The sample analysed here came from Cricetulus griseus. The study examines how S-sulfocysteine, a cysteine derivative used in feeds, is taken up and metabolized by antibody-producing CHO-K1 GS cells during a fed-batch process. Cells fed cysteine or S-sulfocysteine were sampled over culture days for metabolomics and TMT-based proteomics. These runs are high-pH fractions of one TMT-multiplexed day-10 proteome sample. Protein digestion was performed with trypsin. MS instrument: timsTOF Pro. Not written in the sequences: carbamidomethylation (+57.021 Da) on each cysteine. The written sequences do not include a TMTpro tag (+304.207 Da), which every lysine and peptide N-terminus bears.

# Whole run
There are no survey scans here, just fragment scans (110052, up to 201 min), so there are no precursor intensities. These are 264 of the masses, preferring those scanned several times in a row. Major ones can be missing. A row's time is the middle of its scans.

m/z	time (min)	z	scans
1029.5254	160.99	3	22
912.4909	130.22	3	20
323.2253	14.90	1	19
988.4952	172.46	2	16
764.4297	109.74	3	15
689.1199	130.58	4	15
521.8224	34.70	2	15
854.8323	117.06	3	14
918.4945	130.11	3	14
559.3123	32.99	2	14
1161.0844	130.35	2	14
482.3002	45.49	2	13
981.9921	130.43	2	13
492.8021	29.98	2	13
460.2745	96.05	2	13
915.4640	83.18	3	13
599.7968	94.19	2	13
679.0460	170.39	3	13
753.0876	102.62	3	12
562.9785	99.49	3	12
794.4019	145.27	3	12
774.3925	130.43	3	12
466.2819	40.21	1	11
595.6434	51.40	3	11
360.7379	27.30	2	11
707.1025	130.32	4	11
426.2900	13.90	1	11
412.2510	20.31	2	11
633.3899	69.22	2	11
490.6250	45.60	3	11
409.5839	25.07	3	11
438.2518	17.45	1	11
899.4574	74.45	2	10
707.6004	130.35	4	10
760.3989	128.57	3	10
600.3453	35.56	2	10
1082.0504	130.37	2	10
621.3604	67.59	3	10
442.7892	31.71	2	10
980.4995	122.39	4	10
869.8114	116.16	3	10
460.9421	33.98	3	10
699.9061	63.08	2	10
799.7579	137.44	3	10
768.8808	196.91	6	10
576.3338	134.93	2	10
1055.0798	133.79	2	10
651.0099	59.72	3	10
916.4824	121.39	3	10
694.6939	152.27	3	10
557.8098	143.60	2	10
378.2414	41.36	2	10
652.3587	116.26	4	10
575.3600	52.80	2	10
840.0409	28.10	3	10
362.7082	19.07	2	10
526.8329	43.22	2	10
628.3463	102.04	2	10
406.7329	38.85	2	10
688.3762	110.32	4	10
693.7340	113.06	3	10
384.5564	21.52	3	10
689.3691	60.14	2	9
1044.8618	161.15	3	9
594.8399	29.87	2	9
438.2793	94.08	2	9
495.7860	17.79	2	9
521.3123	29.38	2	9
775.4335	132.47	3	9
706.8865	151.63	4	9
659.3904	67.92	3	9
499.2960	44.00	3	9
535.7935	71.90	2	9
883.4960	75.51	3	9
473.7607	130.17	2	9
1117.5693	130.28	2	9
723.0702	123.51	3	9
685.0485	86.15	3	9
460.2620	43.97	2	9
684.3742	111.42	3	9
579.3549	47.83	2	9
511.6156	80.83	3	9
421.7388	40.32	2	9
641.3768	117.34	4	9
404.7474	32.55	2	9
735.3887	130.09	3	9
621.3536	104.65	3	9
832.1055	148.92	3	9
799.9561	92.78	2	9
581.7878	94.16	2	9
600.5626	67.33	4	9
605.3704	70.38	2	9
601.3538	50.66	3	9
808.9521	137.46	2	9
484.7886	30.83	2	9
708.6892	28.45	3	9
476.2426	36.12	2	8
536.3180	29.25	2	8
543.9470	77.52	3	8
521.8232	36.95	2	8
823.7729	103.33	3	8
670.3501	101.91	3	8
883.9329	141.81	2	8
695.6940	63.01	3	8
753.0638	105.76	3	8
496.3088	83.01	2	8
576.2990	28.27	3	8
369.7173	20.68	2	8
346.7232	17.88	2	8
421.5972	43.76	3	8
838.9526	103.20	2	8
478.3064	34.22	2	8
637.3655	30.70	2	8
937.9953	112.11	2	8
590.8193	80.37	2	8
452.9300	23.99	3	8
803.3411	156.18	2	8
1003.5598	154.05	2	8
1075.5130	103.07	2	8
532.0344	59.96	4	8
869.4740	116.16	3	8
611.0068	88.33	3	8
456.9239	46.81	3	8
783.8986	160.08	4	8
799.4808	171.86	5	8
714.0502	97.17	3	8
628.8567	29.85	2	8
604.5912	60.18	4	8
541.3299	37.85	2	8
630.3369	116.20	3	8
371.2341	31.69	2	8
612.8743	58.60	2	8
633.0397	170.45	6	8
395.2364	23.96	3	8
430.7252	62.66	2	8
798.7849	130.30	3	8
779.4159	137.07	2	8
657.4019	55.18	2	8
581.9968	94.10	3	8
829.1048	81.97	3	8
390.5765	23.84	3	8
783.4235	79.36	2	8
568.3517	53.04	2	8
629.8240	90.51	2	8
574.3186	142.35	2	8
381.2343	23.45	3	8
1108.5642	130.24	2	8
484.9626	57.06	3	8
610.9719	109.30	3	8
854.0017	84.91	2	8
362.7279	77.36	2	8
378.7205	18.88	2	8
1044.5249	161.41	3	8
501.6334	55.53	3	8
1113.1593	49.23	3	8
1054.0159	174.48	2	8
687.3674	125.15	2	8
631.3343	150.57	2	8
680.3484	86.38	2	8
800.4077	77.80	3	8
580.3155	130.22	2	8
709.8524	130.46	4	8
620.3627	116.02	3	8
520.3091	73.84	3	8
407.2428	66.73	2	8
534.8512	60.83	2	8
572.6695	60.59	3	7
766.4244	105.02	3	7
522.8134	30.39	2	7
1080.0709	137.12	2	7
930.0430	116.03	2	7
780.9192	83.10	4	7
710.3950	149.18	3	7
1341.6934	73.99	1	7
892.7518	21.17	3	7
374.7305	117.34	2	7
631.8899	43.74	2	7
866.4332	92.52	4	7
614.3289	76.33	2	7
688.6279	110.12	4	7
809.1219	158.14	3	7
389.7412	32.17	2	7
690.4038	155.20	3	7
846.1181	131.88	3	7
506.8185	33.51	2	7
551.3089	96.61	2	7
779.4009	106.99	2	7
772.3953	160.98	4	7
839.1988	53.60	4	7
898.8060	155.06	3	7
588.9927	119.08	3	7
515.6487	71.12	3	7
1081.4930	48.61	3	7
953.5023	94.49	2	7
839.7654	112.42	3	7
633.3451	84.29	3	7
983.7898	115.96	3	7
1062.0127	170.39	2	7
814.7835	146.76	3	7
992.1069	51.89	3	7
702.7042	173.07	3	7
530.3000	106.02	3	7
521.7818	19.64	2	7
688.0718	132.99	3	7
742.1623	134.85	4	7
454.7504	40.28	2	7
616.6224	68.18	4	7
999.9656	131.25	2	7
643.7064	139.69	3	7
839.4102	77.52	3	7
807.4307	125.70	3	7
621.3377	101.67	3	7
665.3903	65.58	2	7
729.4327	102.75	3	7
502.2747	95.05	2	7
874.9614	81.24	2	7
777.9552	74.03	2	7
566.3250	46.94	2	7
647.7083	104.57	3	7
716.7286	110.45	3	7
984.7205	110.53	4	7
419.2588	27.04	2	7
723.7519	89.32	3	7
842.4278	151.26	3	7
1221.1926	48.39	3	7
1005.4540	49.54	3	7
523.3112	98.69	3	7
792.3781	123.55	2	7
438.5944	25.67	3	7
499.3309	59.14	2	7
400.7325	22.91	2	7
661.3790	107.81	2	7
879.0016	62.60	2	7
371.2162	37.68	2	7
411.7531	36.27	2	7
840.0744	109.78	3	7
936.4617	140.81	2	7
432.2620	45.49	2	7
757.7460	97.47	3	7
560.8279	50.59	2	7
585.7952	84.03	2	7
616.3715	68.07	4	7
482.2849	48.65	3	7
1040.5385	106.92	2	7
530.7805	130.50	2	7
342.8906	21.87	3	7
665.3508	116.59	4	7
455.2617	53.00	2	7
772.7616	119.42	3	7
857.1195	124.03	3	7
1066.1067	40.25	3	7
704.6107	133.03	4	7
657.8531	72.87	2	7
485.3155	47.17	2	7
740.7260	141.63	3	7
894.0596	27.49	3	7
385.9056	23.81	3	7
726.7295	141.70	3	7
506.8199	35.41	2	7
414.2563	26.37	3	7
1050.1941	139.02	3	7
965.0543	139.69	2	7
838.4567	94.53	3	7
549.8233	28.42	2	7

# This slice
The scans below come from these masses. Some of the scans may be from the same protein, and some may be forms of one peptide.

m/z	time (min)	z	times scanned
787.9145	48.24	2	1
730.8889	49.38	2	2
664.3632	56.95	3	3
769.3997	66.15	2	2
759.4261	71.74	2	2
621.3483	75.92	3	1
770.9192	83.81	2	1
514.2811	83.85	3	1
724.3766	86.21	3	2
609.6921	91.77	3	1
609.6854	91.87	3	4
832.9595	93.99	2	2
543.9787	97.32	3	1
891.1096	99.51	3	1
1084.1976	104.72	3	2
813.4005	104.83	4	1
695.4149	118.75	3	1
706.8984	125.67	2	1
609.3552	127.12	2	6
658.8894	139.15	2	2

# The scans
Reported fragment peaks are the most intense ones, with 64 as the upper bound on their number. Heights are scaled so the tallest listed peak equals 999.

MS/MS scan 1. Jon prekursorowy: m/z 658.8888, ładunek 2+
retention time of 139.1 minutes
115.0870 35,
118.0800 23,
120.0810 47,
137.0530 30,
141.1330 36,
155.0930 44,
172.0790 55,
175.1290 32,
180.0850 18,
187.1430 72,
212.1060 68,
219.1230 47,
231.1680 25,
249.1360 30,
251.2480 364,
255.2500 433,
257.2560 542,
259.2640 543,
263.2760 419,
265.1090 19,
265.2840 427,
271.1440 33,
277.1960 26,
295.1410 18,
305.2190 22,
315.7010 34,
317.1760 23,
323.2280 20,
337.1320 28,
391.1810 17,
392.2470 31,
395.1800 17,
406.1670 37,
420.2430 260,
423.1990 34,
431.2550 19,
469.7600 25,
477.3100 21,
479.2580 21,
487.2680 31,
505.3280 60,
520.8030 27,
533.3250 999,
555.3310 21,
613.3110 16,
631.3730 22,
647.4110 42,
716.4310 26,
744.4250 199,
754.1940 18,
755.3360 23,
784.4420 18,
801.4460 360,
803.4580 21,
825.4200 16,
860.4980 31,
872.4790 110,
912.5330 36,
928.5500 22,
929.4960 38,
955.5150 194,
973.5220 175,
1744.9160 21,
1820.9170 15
What each peak is: 231.1680 y2; 784.4420 y8; 420.2430 b1; 533.3250 b2; 744.4250 b4; 801.4460 b5; 872.4790 b6; 973.5220 b7; 955.5150 b7-H2O; 392.2470 a1; 505.3280 a2
Proposed peptides:
1) DIPNGATLLV	0.99
Source protein: Succinyl-CoA:3-ketoacid-coenzyme A transferase (Oxct1, G3HHF3)

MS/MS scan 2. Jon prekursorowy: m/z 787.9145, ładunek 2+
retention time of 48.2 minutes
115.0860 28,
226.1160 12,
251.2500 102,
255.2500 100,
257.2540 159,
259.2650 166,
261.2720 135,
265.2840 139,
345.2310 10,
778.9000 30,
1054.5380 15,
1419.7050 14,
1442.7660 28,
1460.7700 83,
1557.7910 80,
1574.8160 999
What each peak is: 1054.5380 y11; 1442.7660 b12; 778.9000 prec-H2O(2+); 1574.8160 prec
Proposed peptides:
1) SEPQNLGGAAGRN	0.60
Source protein: small monomeric GTPase (Rab5b, G3HRK4), if the peptide is right

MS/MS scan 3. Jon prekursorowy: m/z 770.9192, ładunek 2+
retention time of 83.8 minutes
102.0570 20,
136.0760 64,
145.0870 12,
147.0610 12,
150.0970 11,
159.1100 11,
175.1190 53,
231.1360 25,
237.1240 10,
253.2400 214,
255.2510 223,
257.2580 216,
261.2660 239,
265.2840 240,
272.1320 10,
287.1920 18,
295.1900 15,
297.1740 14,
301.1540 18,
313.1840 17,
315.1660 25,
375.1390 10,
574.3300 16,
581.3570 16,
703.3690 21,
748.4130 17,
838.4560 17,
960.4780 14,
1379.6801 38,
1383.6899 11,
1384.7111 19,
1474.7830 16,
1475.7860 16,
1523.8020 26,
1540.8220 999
What each peak is: 175.1190 y1; 574.3300 y5; 703.3690 y6; 960.4780 y8; 581.3570 b2; 838.4560 b4; 272.1320 y2-NH3; 1540.8220 prec; 136.0760 imm Y
Proposed peptides:
1) YLQEEVSVNR	0.90
Source protein: Septin-9 (Septin9, A0A9J7JUL8)

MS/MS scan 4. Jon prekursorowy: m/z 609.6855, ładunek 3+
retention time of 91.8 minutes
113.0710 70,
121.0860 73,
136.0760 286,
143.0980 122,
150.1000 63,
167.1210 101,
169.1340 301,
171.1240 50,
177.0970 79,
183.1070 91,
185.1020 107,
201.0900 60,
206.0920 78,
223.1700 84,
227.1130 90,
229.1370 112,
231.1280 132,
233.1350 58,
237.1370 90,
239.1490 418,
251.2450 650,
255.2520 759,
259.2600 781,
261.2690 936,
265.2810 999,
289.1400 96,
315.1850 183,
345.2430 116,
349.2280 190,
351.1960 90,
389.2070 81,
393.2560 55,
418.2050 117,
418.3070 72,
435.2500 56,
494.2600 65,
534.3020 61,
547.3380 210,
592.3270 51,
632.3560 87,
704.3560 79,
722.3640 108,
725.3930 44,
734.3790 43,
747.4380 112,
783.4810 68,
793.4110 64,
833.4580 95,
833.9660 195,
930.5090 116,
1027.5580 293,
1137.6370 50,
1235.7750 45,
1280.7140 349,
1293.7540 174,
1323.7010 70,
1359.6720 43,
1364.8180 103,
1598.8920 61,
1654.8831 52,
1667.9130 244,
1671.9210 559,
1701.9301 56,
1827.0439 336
What each peak is: 534.3020 y4; 734.3790 y6; 833.4580 y7; 930.5090 y8; 1027.5580 y9; 592.3270 y10(2+); 1280.7140 y11; 547.3380 b2; 1293.7540 b9; 418.2050 y3-NH3; 632.3560 y11-NH3(2+); 783.4810 b4-NH3; 1827.0439 prec; 136.0760 imm Y
Proposed peptides:
1) LEPRPPVAEVPYR	0.99
Source protein: Septin-9 (Septin9, A0A9J7JUL8)

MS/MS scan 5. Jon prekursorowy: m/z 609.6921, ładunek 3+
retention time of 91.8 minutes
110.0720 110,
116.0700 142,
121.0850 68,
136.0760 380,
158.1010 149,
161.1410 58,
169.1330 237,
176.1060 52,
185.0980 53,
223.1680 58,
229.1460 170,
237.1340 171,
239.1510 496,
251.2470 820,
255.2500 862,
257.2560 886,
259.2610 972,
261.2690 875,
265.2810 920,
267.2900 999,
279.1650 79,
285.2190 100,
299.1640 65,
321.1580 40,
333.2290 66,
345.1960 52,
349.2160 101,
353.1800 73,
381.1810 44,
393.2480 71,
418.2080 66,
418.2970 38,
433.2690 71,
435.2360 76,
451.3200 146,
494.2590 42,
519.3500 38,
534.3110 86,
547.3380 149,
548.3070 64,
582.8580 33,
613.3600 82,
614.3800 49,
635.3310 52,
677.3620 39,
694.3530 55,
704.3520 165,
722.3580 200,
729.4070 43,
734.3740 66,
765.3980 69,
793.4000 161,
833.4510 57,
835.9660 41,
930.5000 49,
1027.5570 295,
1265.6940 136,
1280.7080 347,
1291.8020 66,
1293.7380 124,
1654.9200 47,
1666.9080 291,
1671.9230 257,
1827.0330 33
Same precursor as scan 4 and at about the same time. The peaks in common include that scan's b2, b9, y4, y6, y7, y8, y9 and y11.
What each peak is: 435.2360 y3; 534.3110 y4; 734.3740 y6; 833.4510 y7; 930.5000 y8; 1027.5570 y9; 1280.7080 y11; 418.2970 b1; 547.3380 b2; 582.8580 b8(2+); 1293.7380 b9; 321.1580 y2-NH3; 418.2080 y3-NH3; 519.3500 a2; 1827.0330 prec; 136.0760 imm Y
Proposed peptides:
1) LEPRPPVAEVPYR	0.90
Source protein: Septin-9 (Septin9, A0A9J7JUL8)
Probable second peptide in the scan: QDSSAVGFDYK (3+), giving 451.3200 y1; 614.3800 y2; 635.3310 b3; 722.3580 b4; 729.4070 y3; 793.4000 b5

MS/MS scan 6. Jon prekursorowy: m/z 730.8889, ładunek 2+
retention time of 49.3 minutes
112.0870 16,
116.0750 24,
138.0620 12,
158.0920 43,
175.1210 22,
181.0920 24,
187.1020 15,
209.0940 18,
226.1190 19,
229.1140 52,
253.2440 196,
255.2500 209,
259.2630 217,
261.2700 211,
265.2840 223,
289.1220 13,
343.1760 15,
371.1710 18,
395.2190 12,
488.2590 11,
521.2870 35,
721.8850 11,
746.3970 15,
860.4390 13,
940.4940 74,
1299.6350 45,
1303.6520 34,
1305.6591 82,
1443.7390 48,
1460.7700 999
What each peak is: 175.1210 y1; 488.2590 y6; 940.4940 y10; 521.2870 b2; 746.3970 b4; 860.4390 b5; 158.0920 y1-NH3; 721.8850 prec-H2O(2+); 1460.7700 prec; 112.0870 imm R-NH3
Proposed peptides:
1) SEPQNLGGAAGR	0.90
Source protein: small monomeric GTPase (Rab5b, G3HRK4)

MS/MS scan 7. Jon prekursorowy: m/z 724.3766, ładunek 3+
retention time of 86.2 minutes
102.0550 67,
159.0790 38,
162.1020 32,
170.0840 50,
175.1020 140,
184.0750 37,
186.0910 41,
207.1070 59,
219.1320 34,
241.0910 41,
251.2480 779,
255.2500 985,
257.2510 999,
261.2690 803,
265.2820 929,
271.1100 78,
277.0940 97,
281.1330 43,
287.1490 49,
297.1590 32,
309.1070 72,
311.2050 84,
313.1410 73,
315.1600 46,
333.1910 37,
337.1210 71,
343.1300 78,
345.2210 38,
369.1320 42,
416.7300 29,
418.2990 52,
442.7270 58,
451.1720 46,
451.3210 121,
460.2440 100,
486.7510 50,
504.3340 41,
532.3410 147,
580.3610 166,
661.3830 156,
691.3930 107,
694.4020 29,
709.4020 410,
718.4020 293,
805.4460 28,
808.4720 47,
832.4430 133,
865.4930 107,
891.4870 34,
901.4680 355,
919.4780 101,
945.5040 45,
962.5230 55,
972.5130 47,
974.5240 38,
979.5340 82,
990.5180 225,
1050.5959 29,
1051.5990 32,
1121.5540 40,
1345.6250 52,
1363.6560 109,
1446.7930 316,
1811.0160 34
What each peak is: 451.3210 y1; 580.3610 y2; 709.4020 y3; 808.4720 y4; 865.4930 y5; 979.5340 y6; 418.2990 b1; 532.3410 b2; 661.3830 b3; 718.4020 b4; 832.4430 b5; 919.4780 b6; 990.5180 b7; 1121.5540 b8; 1363.6560 b11; 691.3930 y3-H2O; 901.4680 b6-H2O; 972.5130 b7-H2O; 891.4870 a6; 962.5230 a7; 102.0550 imm E
Proposed peptides:
1) LNEGNSAMANGVEEK	0.99
Source protein: Septin-9 (Septin9, A0A9J7JUL8)

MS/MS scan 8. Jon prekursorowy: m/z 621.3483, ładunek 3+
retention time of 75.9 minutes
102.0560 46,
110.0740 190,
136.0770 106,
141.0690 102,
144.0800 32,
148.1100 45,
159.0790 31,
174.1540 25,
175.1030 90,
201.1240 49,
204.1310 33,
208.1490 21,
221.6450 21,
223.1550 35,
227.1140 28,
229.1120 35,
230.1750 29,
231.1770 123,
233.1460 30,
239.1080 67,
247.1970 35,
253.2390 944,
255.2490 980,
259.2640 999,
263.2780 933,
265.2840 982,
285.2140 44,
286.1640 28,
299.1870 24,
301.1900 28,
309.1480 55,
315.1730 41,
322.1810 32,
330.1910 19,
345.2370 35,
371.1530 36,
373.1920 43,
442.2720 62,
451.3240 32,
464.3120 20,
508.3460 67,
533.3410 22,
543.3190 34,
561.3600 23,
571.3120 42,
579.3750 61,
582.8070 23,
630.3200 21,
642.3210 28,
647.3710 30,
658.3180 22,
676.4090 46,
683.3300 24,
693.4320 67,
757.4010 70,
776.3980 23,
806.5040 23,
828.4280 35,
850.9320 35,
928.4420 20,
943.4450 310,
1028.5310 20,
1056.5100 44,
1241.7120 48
What each peak is: 451.3240 y1; 508.3460 y2; 579.3750 y3; 693.4320 y4; 806.5040 y5; 442.2720 b1; 571.3120 b2; 286.1640 b2(2+); 828.4280 b5; 943.4450 b6; 1056.5100 b7; 642.3210 b9(2+); 543.3190 a2; 1028.5310 a7; 102.0560 imm E; 110.0740 imm H
Proposed peptides:
1) HEADADLINAGK	0.90
Source protein: Succinyl-CoA:3-ketoacid-coenzyme A transferase (Oxct1, G3HHF3)

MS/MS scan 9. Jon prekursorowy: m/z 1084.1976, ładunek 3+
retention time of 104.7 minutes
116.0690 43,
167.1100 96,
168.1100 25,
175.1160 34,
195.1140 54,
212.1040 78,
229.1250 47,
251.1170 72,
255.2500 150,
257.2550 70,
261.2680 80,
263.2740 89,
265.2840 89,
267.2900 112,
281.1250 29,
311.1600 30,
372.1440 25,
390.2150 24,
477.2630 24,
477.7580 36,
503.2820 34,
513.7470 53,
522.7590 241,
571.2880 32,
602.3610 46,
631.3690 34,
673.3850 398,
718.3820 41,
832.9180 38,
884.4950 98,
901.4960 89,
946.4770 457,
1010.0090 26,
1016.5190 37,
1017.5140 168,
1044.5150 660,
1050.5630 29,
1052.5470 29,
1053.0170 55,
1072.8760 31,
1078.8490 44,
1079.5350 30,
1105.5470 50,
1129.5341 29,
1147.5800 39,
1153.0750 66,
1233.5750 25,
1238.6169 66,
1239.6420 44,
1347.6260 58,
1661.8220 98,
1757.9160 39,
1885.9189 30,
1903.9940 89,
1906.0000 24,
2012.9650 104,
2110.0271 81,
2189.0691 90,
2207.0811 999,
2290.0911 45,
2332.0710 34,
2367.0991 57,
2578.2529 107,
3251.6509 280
What each peak is: 175.1160 y1; 390.2150 y3; 718.3820 y6; 946.4770 y8; 1017.5140 y9; 1233.5750 y11; 1347.6260 y12; 2012.9650 y18; 2110.0271 y19; 2207.0811 y20; 2367.0991 y21; 673.3850 b4; 884.4950 b6; 1044.5150 b7; 1238.6169 b9; 1661.8220 b13; 1129.5341 y10-NH3; 2189.0691 y20-H2O; 1885.9189 b15-H2O; 1016.5190 a7; 195.1140 int. PP; 212.1040 int. PN
Proposed peptides:
1) PAEAPNCPPPPQTLENSEAPMSQLQSR	0.99
Source protein: Septin-9 (Septin9, A0A9J7JUL8)

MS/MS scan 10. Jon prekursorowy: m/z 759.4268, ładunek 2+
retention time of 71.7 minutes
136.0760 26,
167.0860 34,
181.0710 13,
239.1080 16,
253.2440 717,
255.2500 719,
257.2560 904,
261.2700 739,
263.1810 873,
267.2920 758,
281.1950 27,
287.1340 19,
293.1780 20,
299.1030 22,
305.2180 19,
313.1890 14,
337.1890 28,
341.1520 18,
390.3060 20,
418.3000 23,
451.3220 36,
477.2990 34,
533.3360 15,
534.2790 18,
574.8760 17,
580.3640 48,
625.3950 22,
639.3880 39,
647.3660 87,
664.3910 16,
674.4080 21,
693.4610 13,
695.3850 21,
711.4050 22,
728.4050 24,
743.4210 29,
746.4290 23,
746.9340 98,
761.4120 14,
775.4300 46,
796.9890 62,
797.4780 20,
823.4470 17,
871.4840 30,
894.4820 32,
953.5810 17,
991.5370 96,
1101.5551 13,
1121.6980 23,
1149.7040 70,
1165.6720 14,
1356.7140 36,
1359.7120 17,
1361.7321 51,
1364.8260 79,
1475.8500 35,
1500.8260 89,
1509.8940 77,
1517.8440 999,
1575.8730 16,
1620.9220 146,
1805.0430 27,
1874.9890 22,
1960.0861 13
What each peak is: 451.3220 y1; 580.3640 y2; 743.4210 y3; 871.4840 y4; 418.3000 b1; 647.3660 b3; 775.4300 b4; 390.3060 a1; 1517.8440 prec; 136.0760 imm Y; 305.2180 tag ion
Proposed peptides:
1) INDQYEK	0.60
Source protein: Septin-9 (Septin9, A0A9J7JUL8), if the peptide is right

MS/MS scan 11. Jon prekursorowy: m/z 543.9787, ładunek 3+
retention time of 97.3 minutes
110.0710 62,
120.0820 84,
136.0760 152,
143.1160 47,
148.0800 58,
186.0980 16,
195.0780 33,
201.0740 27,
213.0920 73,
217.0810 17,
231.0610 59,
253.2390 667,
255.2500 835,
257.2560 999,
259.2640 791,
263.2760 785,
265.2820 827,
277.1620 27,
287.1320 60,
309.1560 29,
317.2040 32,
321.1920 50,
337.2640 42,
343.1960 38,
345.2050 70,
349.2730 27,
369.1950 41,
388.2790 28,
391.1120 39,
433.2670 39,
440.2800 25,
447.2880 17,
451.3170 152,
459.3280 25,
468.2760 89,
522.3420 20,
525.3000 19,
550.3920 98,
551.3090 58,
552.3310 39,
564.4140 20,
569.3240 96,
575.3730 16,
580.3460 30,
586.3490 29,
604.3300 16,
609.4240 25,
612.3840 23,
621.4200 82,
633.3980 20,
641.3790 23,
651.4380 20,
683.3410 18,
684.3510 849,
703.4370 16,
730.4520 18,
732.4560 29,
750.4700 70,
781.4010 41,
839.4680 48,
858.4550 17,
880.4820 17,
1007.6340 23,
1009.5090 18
What each peak is: 451.3170 y1; 550.3920 y2; 621.4200 y3; 750.4700 y4; 468.2760 b1; 569.3240 b2; 684.3510 b3; 781.4010 b4; 880.4820 b5; 1009.5090 b6; 732.4560 y4-H2O; 551.3090 b2-H2O; 440.2800 a1; 136.0760 imm Y
Proposed peptides:
1) YTDPVEAVK	0.90
Source protein: Succinyl-CoA:3-ketoacid-coenzyme A transferase (Oxct1, G3HHF3)

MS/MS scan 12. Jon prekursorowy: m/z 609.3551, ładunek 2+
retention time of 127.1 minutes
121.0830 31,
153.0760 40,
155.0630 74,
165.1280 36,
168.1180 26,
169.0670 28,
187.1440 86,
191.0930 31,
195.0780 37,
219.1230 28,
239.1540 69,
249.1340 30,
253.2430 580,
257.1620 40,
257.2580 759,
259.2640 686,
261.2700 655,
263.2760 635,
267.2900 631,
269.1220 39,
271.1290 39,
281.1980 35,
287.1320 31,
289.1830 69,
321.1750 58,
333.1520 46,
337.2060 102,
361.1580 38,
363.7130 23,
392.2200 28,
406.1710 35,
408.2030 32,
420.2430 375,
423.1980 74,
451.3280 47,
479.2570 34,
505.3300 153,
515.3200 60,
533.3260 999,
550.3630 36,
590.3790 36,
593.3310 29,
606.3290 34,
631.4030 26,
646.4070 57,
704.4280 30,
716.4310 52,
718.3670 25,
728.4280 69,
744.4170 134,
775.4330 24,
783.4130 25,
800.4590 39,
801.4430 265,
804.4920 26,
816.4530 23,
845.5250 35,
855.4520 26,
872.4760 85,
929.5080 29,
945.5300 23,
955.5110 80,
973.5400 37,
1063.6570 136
Against scan 1, this peptide measures about 99.07 Da lighter. Shared peaks include scan 1's b1, b2, b4, b5, b6 and b7.
What each peak is: 420.2430 b1; 533.3260 b2; 744.4170 b4; 801.4430 b5; 872.4760 b6; 973.5400 b7; 515.3200 b2-H2O; 855.4520 b6-NH3; 955.5110 b7-H2O; 505.3300 a2; 716.4310 a4; 945.5300 a7
Proposed peptides:
1) DIPNGATLL	0.98
Source protein: Succinyl-CoA:3-ketoacid-coenzyme A transferase (Oxct1, G3HHF3)

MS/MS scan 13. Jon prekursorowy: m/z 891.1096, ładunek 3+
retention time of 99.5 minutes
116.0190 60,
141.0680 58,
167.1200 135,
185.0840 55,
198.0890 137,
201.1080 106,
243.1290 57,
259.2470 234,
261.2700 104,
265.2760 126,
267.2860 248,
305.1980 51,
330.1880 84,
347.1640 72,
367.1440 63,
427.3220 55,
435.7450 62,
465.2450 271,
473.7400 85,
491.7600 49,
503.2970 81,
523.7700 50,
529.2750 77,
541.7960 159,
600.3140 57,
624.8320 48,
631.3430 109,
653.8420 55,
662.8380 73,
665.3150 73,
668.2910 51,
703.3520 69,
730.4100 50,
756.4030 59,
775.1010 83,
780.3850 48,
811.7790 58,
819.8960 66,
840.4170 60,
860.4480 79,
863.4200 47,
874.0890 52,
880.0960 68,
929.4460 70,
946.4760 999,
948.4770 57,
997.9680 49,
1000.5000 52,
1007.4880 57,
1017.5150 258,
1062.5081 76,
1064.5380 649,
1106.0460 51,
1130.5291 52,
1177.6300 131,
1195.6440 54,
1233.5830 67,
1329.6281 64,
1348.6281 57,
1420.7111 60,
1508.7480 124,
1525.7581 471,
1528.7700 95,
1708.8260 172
Against scan 9, this peptide measures about 579.26 Da lighter. Shared peaks include scan 9's y8, y9 and y11. Moved by the same mass: that scan's b7 to 465.2450 (b1 here).
What each peak is: 503.2970 y4; 631.3430 y5; 946.4760 y8; 473.7400 y8(2+); 1017.5150 y9; 1233.5830 y11; 465.2450 b1; 756.4030 b4; 1195.6440 b8; 1525.7581 b11; 929.4460 y8-NH3; 1000.5000 y9-NH3; 1329.6281 y12-H2O; 665.3150 y12-H2O(2+); 997.9680 y18-H2O(2+); 1064.5380 b7-H2O; 1177.6300 b8-H2O; 1420.7111 b10-H2O; 1508.7480 b11-NH3; 1708.8260 b13-NH3
Proposed peptides:
1) CPPPPQTLENSEAPMSQLQSR	0.90
Source protein: Septin-9 (Septin9, A0A9J7JUL8)

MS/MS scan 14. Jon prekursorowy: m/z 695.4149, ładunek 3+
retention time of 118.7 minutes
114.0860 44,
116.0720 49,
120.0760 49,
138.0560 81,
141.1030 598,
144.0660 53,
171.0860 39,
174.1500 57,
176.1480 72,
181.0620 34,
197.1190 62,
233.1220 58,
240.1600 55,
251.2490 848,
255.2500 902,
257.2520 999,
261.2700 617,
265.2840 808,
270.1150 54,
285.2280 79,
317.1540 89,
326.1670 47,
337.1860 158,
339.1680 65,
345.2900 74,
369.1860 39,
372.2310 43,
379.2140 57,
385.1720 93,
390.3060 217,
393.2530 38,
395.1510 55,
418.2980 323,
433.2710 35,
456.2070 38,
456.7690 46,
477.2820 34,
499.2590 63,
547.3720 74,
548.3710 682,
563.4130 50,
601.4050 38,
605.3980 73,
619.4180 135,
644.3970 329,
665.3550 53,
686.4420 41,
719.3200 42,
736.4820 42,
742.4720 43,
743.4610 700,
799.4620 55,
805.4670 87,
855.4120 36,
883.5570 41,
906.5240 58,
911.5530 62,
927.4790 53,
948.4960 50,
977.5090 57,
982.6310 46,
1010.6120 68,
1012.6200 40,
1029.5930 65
What each peak is: 548.3710 y2; 619.4180 y3; 805.4670 y5; 906.5240 y6; 418.2980 b1; 644.3970 b3; 743.4610 b4; 911.5530 b6; 1010.6120 b7; 390.3060 a1; 883.5570 a6; 982.6310 a7; 385.1720 int. PATD; 456.2070 int. PATDA
Proposed peptides:
1) IPEVPAVPATDAAPK	0.99
Source protein: Septin-9 (Septin9, A0A9J7JUL8)

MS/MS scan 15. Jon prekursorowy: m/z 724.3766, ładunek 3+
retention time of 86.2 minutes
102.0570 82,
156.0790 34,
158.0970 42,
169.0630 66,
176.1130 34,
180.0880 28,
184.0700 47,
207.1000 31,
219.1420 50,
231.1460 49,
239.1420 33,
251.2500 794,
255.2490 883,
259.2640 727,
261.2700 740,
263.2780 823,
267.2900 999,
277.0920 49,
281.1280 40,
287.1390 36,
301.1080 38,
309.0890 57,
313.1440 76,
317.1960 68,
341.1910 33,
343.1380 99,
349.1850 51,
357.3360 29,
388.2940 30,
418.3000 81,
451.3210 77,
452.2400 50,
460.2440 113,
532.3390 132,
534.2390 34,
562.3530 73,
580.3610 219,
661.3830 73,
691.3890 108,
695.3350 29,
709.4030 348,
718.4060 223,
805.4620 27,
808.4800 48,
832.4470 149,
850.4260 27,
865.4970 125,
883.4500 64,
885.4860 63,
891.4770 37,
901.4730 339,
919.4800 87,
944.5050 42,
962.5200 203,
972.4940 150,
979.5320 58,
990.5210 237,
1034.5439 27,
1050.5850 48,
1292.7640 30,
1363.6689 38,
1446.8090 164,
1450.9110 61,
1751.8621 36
The same precursor as scan 7 and at about the same time. The peaks in common include that scan's b7, b11, y1, y2, y3, y4, y5 and y6.
What each peak is: 451.3210 y1; 580.3610 y2; 709.4030 y3; 808.4800 y4; 865.4970 y5; 979.5320 y6; 1050.5850 y7; 418.3000 b1; 532.3390 b2; 661.3830 b3; 718.4060 b4; 832.4470 b5; 919.4800 b6; 990.5210 b7; 1363.6689 b11; 562.3530 y2-H2O; 691.3890 y3-H2O; 962.5200 y6-NH3; 901.4730 b6-H2O; 972.4940 b7-H2O
Proposed peptides:
1) LNEGNSAMANGVEEK	0.99
Source protein: Septin-9 (Septin9, A0A9J7JUL8)

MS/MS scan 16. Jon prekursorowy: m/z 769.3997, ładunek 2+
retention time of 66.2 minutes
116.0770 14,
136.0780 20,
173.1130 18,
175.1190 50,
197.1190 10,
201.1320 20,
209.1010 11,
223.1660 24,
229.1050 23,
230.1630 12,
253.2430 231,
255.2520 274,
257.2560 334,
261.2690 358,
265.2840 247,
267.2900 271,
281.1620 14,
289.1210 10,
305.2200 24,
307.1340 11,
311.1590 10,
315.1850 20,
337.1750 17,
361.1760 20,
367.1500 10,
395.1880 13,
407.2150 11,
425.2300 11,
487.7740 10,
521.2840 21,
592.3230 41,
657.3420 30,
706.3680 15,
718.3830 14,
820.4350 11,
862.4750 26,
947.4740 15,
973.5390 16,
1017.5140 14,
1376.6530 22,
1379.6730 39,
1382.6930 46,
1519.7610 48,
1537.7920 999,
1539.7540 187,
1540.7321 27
Relative to scan 9, this peptide measures about 1712.79 Da lighter. The peaks in common include scan 9's y1, y6 and y9.
What each peak is: 175.1190 y1; 718.3830 y6; 1017.5140 y9; 521.2840 b2; 592.3230 b3; 1537.7920 prec
Proposed peptides:
1) SEAPMSQLQSR	0.50
Source protein: Septin-9 (Septin9, A0A9J7JUL8), if the peptide is right

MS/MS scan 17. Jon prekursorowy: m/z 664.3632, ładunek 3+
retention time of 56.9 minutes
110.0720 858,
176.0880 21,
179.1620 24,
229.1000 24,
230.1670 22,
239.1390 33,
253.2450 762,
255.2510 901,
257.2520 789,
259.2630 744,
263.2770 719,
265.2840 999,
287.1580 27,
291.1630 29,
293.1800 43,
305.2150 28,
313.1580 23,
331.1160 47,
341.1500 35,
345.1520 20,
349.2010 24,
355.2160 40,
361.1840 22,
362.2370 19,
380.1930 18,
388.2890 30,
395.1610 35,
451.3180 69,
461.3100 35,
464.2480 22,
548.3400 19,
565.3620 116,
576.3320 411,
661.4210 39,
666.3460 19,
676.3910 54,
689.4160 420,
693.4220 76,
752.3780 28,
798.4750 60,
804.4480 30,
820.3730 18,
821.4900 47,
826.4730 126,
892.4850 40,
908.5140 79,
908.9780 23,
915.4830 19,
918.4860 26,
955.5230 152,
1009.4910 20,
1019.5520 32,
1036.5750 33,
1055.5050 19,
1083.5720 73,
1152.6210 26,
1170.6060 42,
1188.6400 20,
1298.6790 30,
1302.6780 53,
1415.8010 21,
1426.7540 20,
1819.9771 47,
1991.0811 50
What each peak is: 451.3180 y1; 565.3620 y2; 693.4220 y3; 821.4900 y4; 908.5140 y5; 1036.5750 y6; 1302.6780 y8; 362.2370 b1; 461.3100 b2; 576.3320 b3; 689.4160 b4; 826.4730 b5; 955.5230 b6; 1083.5720 b7; 1170.6060 b8; 1298.6790 b9; 676.3910 y3-NH3; 804.4480 y4-NH3; 1019.5520 y6-NH3; 548.3400 a3; 661.4210 a4; 798.4750 a5; 1991.0811 prec; 380.1930 int. LHE; 110.0720 imm H; 305.2150 tag ion
Proposed peptides:
1) GVDLHEQSQQNK	0.99
Source protein: small monomeric GTPase (Rab5b, G3HRK4)

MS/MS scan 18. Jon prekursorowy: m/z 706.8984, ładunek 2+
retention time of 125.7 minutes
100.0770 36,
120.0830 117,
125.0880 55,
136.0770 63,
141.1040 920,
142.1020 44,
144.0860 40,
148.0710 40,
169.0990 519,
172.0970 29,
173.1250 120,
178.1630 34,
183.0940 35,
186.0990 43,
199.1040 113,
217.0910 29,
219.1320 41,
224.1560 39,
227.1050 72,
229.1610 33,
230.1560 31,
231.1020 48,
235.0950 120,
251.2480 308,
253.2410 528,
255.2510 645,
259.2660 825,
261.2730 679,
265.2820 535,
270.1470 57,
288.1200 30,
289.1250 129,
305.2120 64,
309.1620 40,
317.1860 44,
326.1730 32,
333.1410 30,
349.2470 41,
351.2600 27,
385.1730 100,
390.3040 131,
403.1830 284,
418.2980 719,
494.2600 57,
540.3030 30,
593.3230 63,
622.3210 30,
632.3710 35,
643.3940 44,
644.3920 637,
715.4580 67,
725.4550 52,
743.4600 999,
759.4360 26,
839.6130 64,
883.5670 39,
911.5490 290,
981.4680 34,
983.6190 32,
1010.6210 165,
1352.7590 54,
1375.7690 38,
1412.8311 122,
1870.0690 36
Against scan 14, the neutral mass is about 671.44 Da lighter. The peaks in common include that scan's b1, b3, b4, b6 and b7.
What each peak is: 235.0950 y2; 403.1830 y4; 418.2980 b1; 644.3920 b3; 743.4600 b4; 911.5490 b6; 1010.6210 b7; 288.1200 y3-H2O; 385.1730 y4-H2O; 725.4550 b4-H2O; 390.3040 a1; 270.1470 int. PAT; 326.1730 int. PEV; 494.2600 int. PEVPA; 305.2120 tag ion
Proposed peptides:
1) IPEVPAVPATD	0.99
Source protein: Septin-9 (Septin9, A0A9J7JUL8)

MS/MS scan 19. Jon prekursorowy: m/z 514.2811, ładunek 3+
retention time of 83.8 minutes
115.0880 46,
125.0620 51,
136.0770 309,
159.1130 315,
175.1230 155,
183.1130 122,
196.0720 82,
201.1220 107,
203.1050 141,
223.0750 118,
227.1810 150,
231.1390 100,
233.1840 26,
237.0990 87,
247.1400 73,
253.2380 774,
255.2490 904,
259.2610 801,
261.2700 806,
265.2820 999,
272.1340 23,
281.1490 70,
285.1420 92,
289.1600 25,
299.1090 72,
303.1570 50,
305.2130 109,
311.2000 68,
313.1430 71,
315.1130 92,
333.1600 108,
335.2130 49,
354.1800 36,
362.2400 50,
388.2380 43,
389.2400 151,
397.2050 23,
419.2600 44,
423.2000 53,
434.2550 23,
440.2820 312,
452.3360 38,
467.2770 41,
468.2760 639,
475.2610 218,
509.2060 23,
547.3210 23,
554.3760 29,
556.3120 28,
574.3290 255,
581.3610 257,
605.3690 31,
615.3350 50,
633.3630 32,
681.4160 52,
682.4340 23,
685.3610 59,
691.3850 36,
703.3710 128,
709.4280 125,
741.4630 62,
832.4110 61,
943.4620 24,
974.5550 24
Same neutral mass as scan 3, at another charge and at about the same time. The peaks in common include that scan's b2, y5 and y6.
What each peak is: 289.1600 y2; 475.2610 y4; 574.3290 y5; 703.3710 y6; 832.4110 y7; 468.2760 b1; 581.3610 b2; 272.1340 y2-NH3; 556.3120 y5-H2O; 685.3610 y6-H2O; 440.2820 a1; 681.4160 a3; 136.0770 imm Y; 305.2130 tag ion
Proposed peptides:
1) YLQEEVSVNR	0.99
Source protein: Septin-9 (Septin9, A0A9J7JUL8)

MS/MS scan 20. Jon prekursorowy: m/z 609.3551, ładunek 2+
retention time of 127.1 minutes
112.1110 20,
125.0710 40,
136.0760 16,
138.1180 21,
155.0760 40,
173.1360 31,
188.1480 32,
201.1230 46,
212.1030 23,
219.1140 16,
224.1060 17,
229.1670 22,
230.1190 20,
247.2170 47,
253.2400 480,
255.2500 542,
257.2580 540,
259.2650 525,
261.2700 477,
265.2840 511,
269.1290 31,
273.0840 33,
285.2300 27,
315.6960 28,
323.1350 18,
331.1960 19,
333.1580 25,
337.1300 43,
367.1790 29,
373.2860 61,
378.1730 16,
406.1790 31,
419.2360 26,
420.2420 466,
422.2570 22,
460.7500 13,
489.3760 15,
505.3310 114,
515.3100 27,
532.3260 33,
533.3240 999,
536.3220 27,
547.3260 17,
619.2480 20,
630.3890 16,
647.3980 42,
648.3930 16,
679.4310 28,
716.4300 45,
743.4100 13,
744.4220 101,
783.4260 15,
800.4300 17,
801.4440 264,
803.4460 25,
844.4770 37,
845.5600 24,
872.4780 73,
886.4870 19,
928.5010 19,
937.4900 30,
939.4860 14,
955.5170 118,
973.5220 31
Same precursor as scan 12 and at about the same time. Recurring here: that scan's b1, b2, b4, b5, b6 and b7.
What each peak is: 420.2420 b1; 533.3240 b2; 630.3890 b3; 744.4220 b4; 801.4440 b5; 872.4780 b6; 973.5220 b7; 515.3100 b2-H2O; 783.4260 b5-H2O; 955.5170 b7-H2O; 505.3310 a2; 716.4300 a4
Proposed peptides:
1) DIPNGATLL	0.99
Source protein: Succinyl-CoA:3-ketoacid-coenzyme A transferase (Oxct1, G3HHF3)

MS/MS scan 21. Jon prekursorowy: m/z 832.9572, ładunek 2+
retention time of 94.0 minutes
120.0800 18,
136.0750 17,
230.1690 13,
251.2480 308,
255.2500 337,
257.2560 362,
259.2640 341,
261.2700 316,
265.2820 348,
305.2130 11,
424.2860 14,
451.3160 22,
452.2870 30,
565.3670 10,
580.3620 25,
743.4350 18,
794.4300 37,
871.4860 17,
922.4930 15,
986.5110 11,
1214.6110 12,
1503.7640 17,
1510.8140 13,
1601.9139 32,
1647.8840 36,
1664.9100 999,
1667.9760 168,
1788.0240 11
What each peak is: 451.3160 y1; 580.3620 y2; 743.4350 y3; 871.4860 y4; 986.5110 y5; 452.2870 b1; 565.3670 b2; 794.4300 b4; 922.4930 b5; 1214.6110 b7; 424.2860 a1; 1664.9100 prec; 120.0800 imm F; 136.0750 imm Y; 305.2130 tag ion
Proposed peptides:
1) FINDQYEK	0.90
Source protein: Septin-9 (Septin9, A0A9J7JUL8)

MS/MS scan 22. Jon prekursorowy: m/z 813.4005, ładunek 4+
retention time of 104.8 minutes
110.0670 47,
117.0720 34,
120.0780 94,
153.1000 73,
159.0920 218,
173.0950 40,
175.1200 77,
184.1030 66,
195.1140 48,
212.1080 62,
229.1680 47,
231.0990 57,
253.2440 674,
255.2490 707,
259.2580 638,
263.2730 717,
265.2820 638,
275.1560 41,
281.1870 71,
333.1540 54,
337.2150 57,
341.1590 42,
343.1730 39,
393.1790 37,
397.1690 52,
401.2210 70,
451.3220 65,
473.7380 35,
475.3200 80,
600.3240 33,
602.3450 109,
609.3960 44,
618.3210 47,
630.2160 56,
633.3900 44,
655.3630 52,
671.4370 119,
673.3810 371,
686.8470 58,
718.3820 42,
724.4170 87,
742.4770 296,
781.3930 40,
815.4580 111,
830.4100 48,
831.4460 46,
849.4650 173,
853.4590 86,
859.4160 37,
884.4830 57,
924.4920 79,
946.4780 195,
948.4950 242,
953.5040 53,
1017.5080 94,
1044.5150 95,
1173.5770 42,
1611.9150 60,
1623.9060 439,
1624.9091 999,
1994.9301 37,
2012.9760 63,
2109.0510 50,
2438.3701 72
The same neutral mass as scan 9, in a different charge state and at about the same time. Recurring here: that scan's b4, b6, b7, y1, y6, y8, y9 and y18.
What each peak is: 175.1200 y1; 718.3820 y6; 946.4780 y8; 473.7380 y8(2+); 1017.5080 y9; 2012.9760 y18; 602.3450 b3; 673.3810 b4; 884.4830 b6; 1044.5150 b7; 1994.9301 y18-H2O; 655.3630 b4-H2O
Proposed peptides:
1) PAEAPNCPPPPQTLENSEAPMSQLQSR	0.90
Source protein: Septin-9 (Septin9, A0A9J7JUL8)

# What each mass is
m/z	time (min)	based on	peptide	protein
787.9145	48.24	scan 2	SEPQNLGGAAGRN (uncertain)	Rab5b, if the peptide is right
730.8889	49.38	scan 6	SEPQNLGGAAGR	Rab5b
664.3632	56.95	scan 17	GVDLHEQSQQNK	Rab5b
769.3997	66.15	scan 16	SEAPMSQLQSR (uncertain)	Septin9, if the peptide is right
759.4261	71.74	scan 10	INDQYEK (uncertain)	Septin9, if the peptide is right
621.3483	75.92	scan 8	HEADADLINAGK	Oxct1
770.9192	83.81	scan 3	YLQEEVSVNR	Septin9
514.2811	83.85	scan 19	YLQEEVSVNR	Septin9
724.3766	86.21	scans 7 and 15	LNEGNSAMANGVEEK	Septin9
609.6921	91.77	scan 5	LEPRPPVAEVPYR	Septin9
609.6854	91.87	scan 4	LEPRPPVAEVPYR	Septin9
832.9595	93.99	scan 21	FINDQYEK	Septin9
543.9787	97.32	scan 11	YTDPVEAVK	Oxct1
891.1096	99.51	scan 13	CPPPPQTLENSEAPMSQLQSR	Septin9
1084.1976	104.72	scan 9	PAEAPNCPPPPQTLENSEAPMSQLQSR	Septin9
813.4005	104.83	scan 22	PAEAPNCPPPPQTLENSEAPMSQLQSR	Septin9
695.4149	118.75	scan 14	IPEVPAVPATDAAPK	Septin9
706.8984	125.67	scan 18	IPEVPAVPATD	Septin9
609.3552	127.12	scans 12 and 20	DIPNGATLL	Oxct1
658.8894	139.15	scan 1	DIPNGATLLV	Oxct1

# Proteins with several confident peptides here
- Scans 1, 8, 11, 12 and 20: 4 peptides of Succinyl-CoA:3-ketoacid-coenzyme A transferase (Oxct1, G3HHF3). These scans cover residues 43-61 and 357-368 of its 520 residues.
- Scans 3, 4, 5, 7, 9, 13, 14, 15, 18, 19, 21 and 22: 8 peptides of Septin-9 (Septin9, A0A9J7JUL8). These scans cover residues 195-209, 218-257, 402-419 and 585-599 of its 606 residues. Scans 10 and 16 may belong here too.
- Scans 6 and 17: 2 peptides of small monomeric GTPase (Rab5b, G3HRK4). These scans cover residues 184-195 and 198-209 of its 215 residues. Scan 2 may belong here too.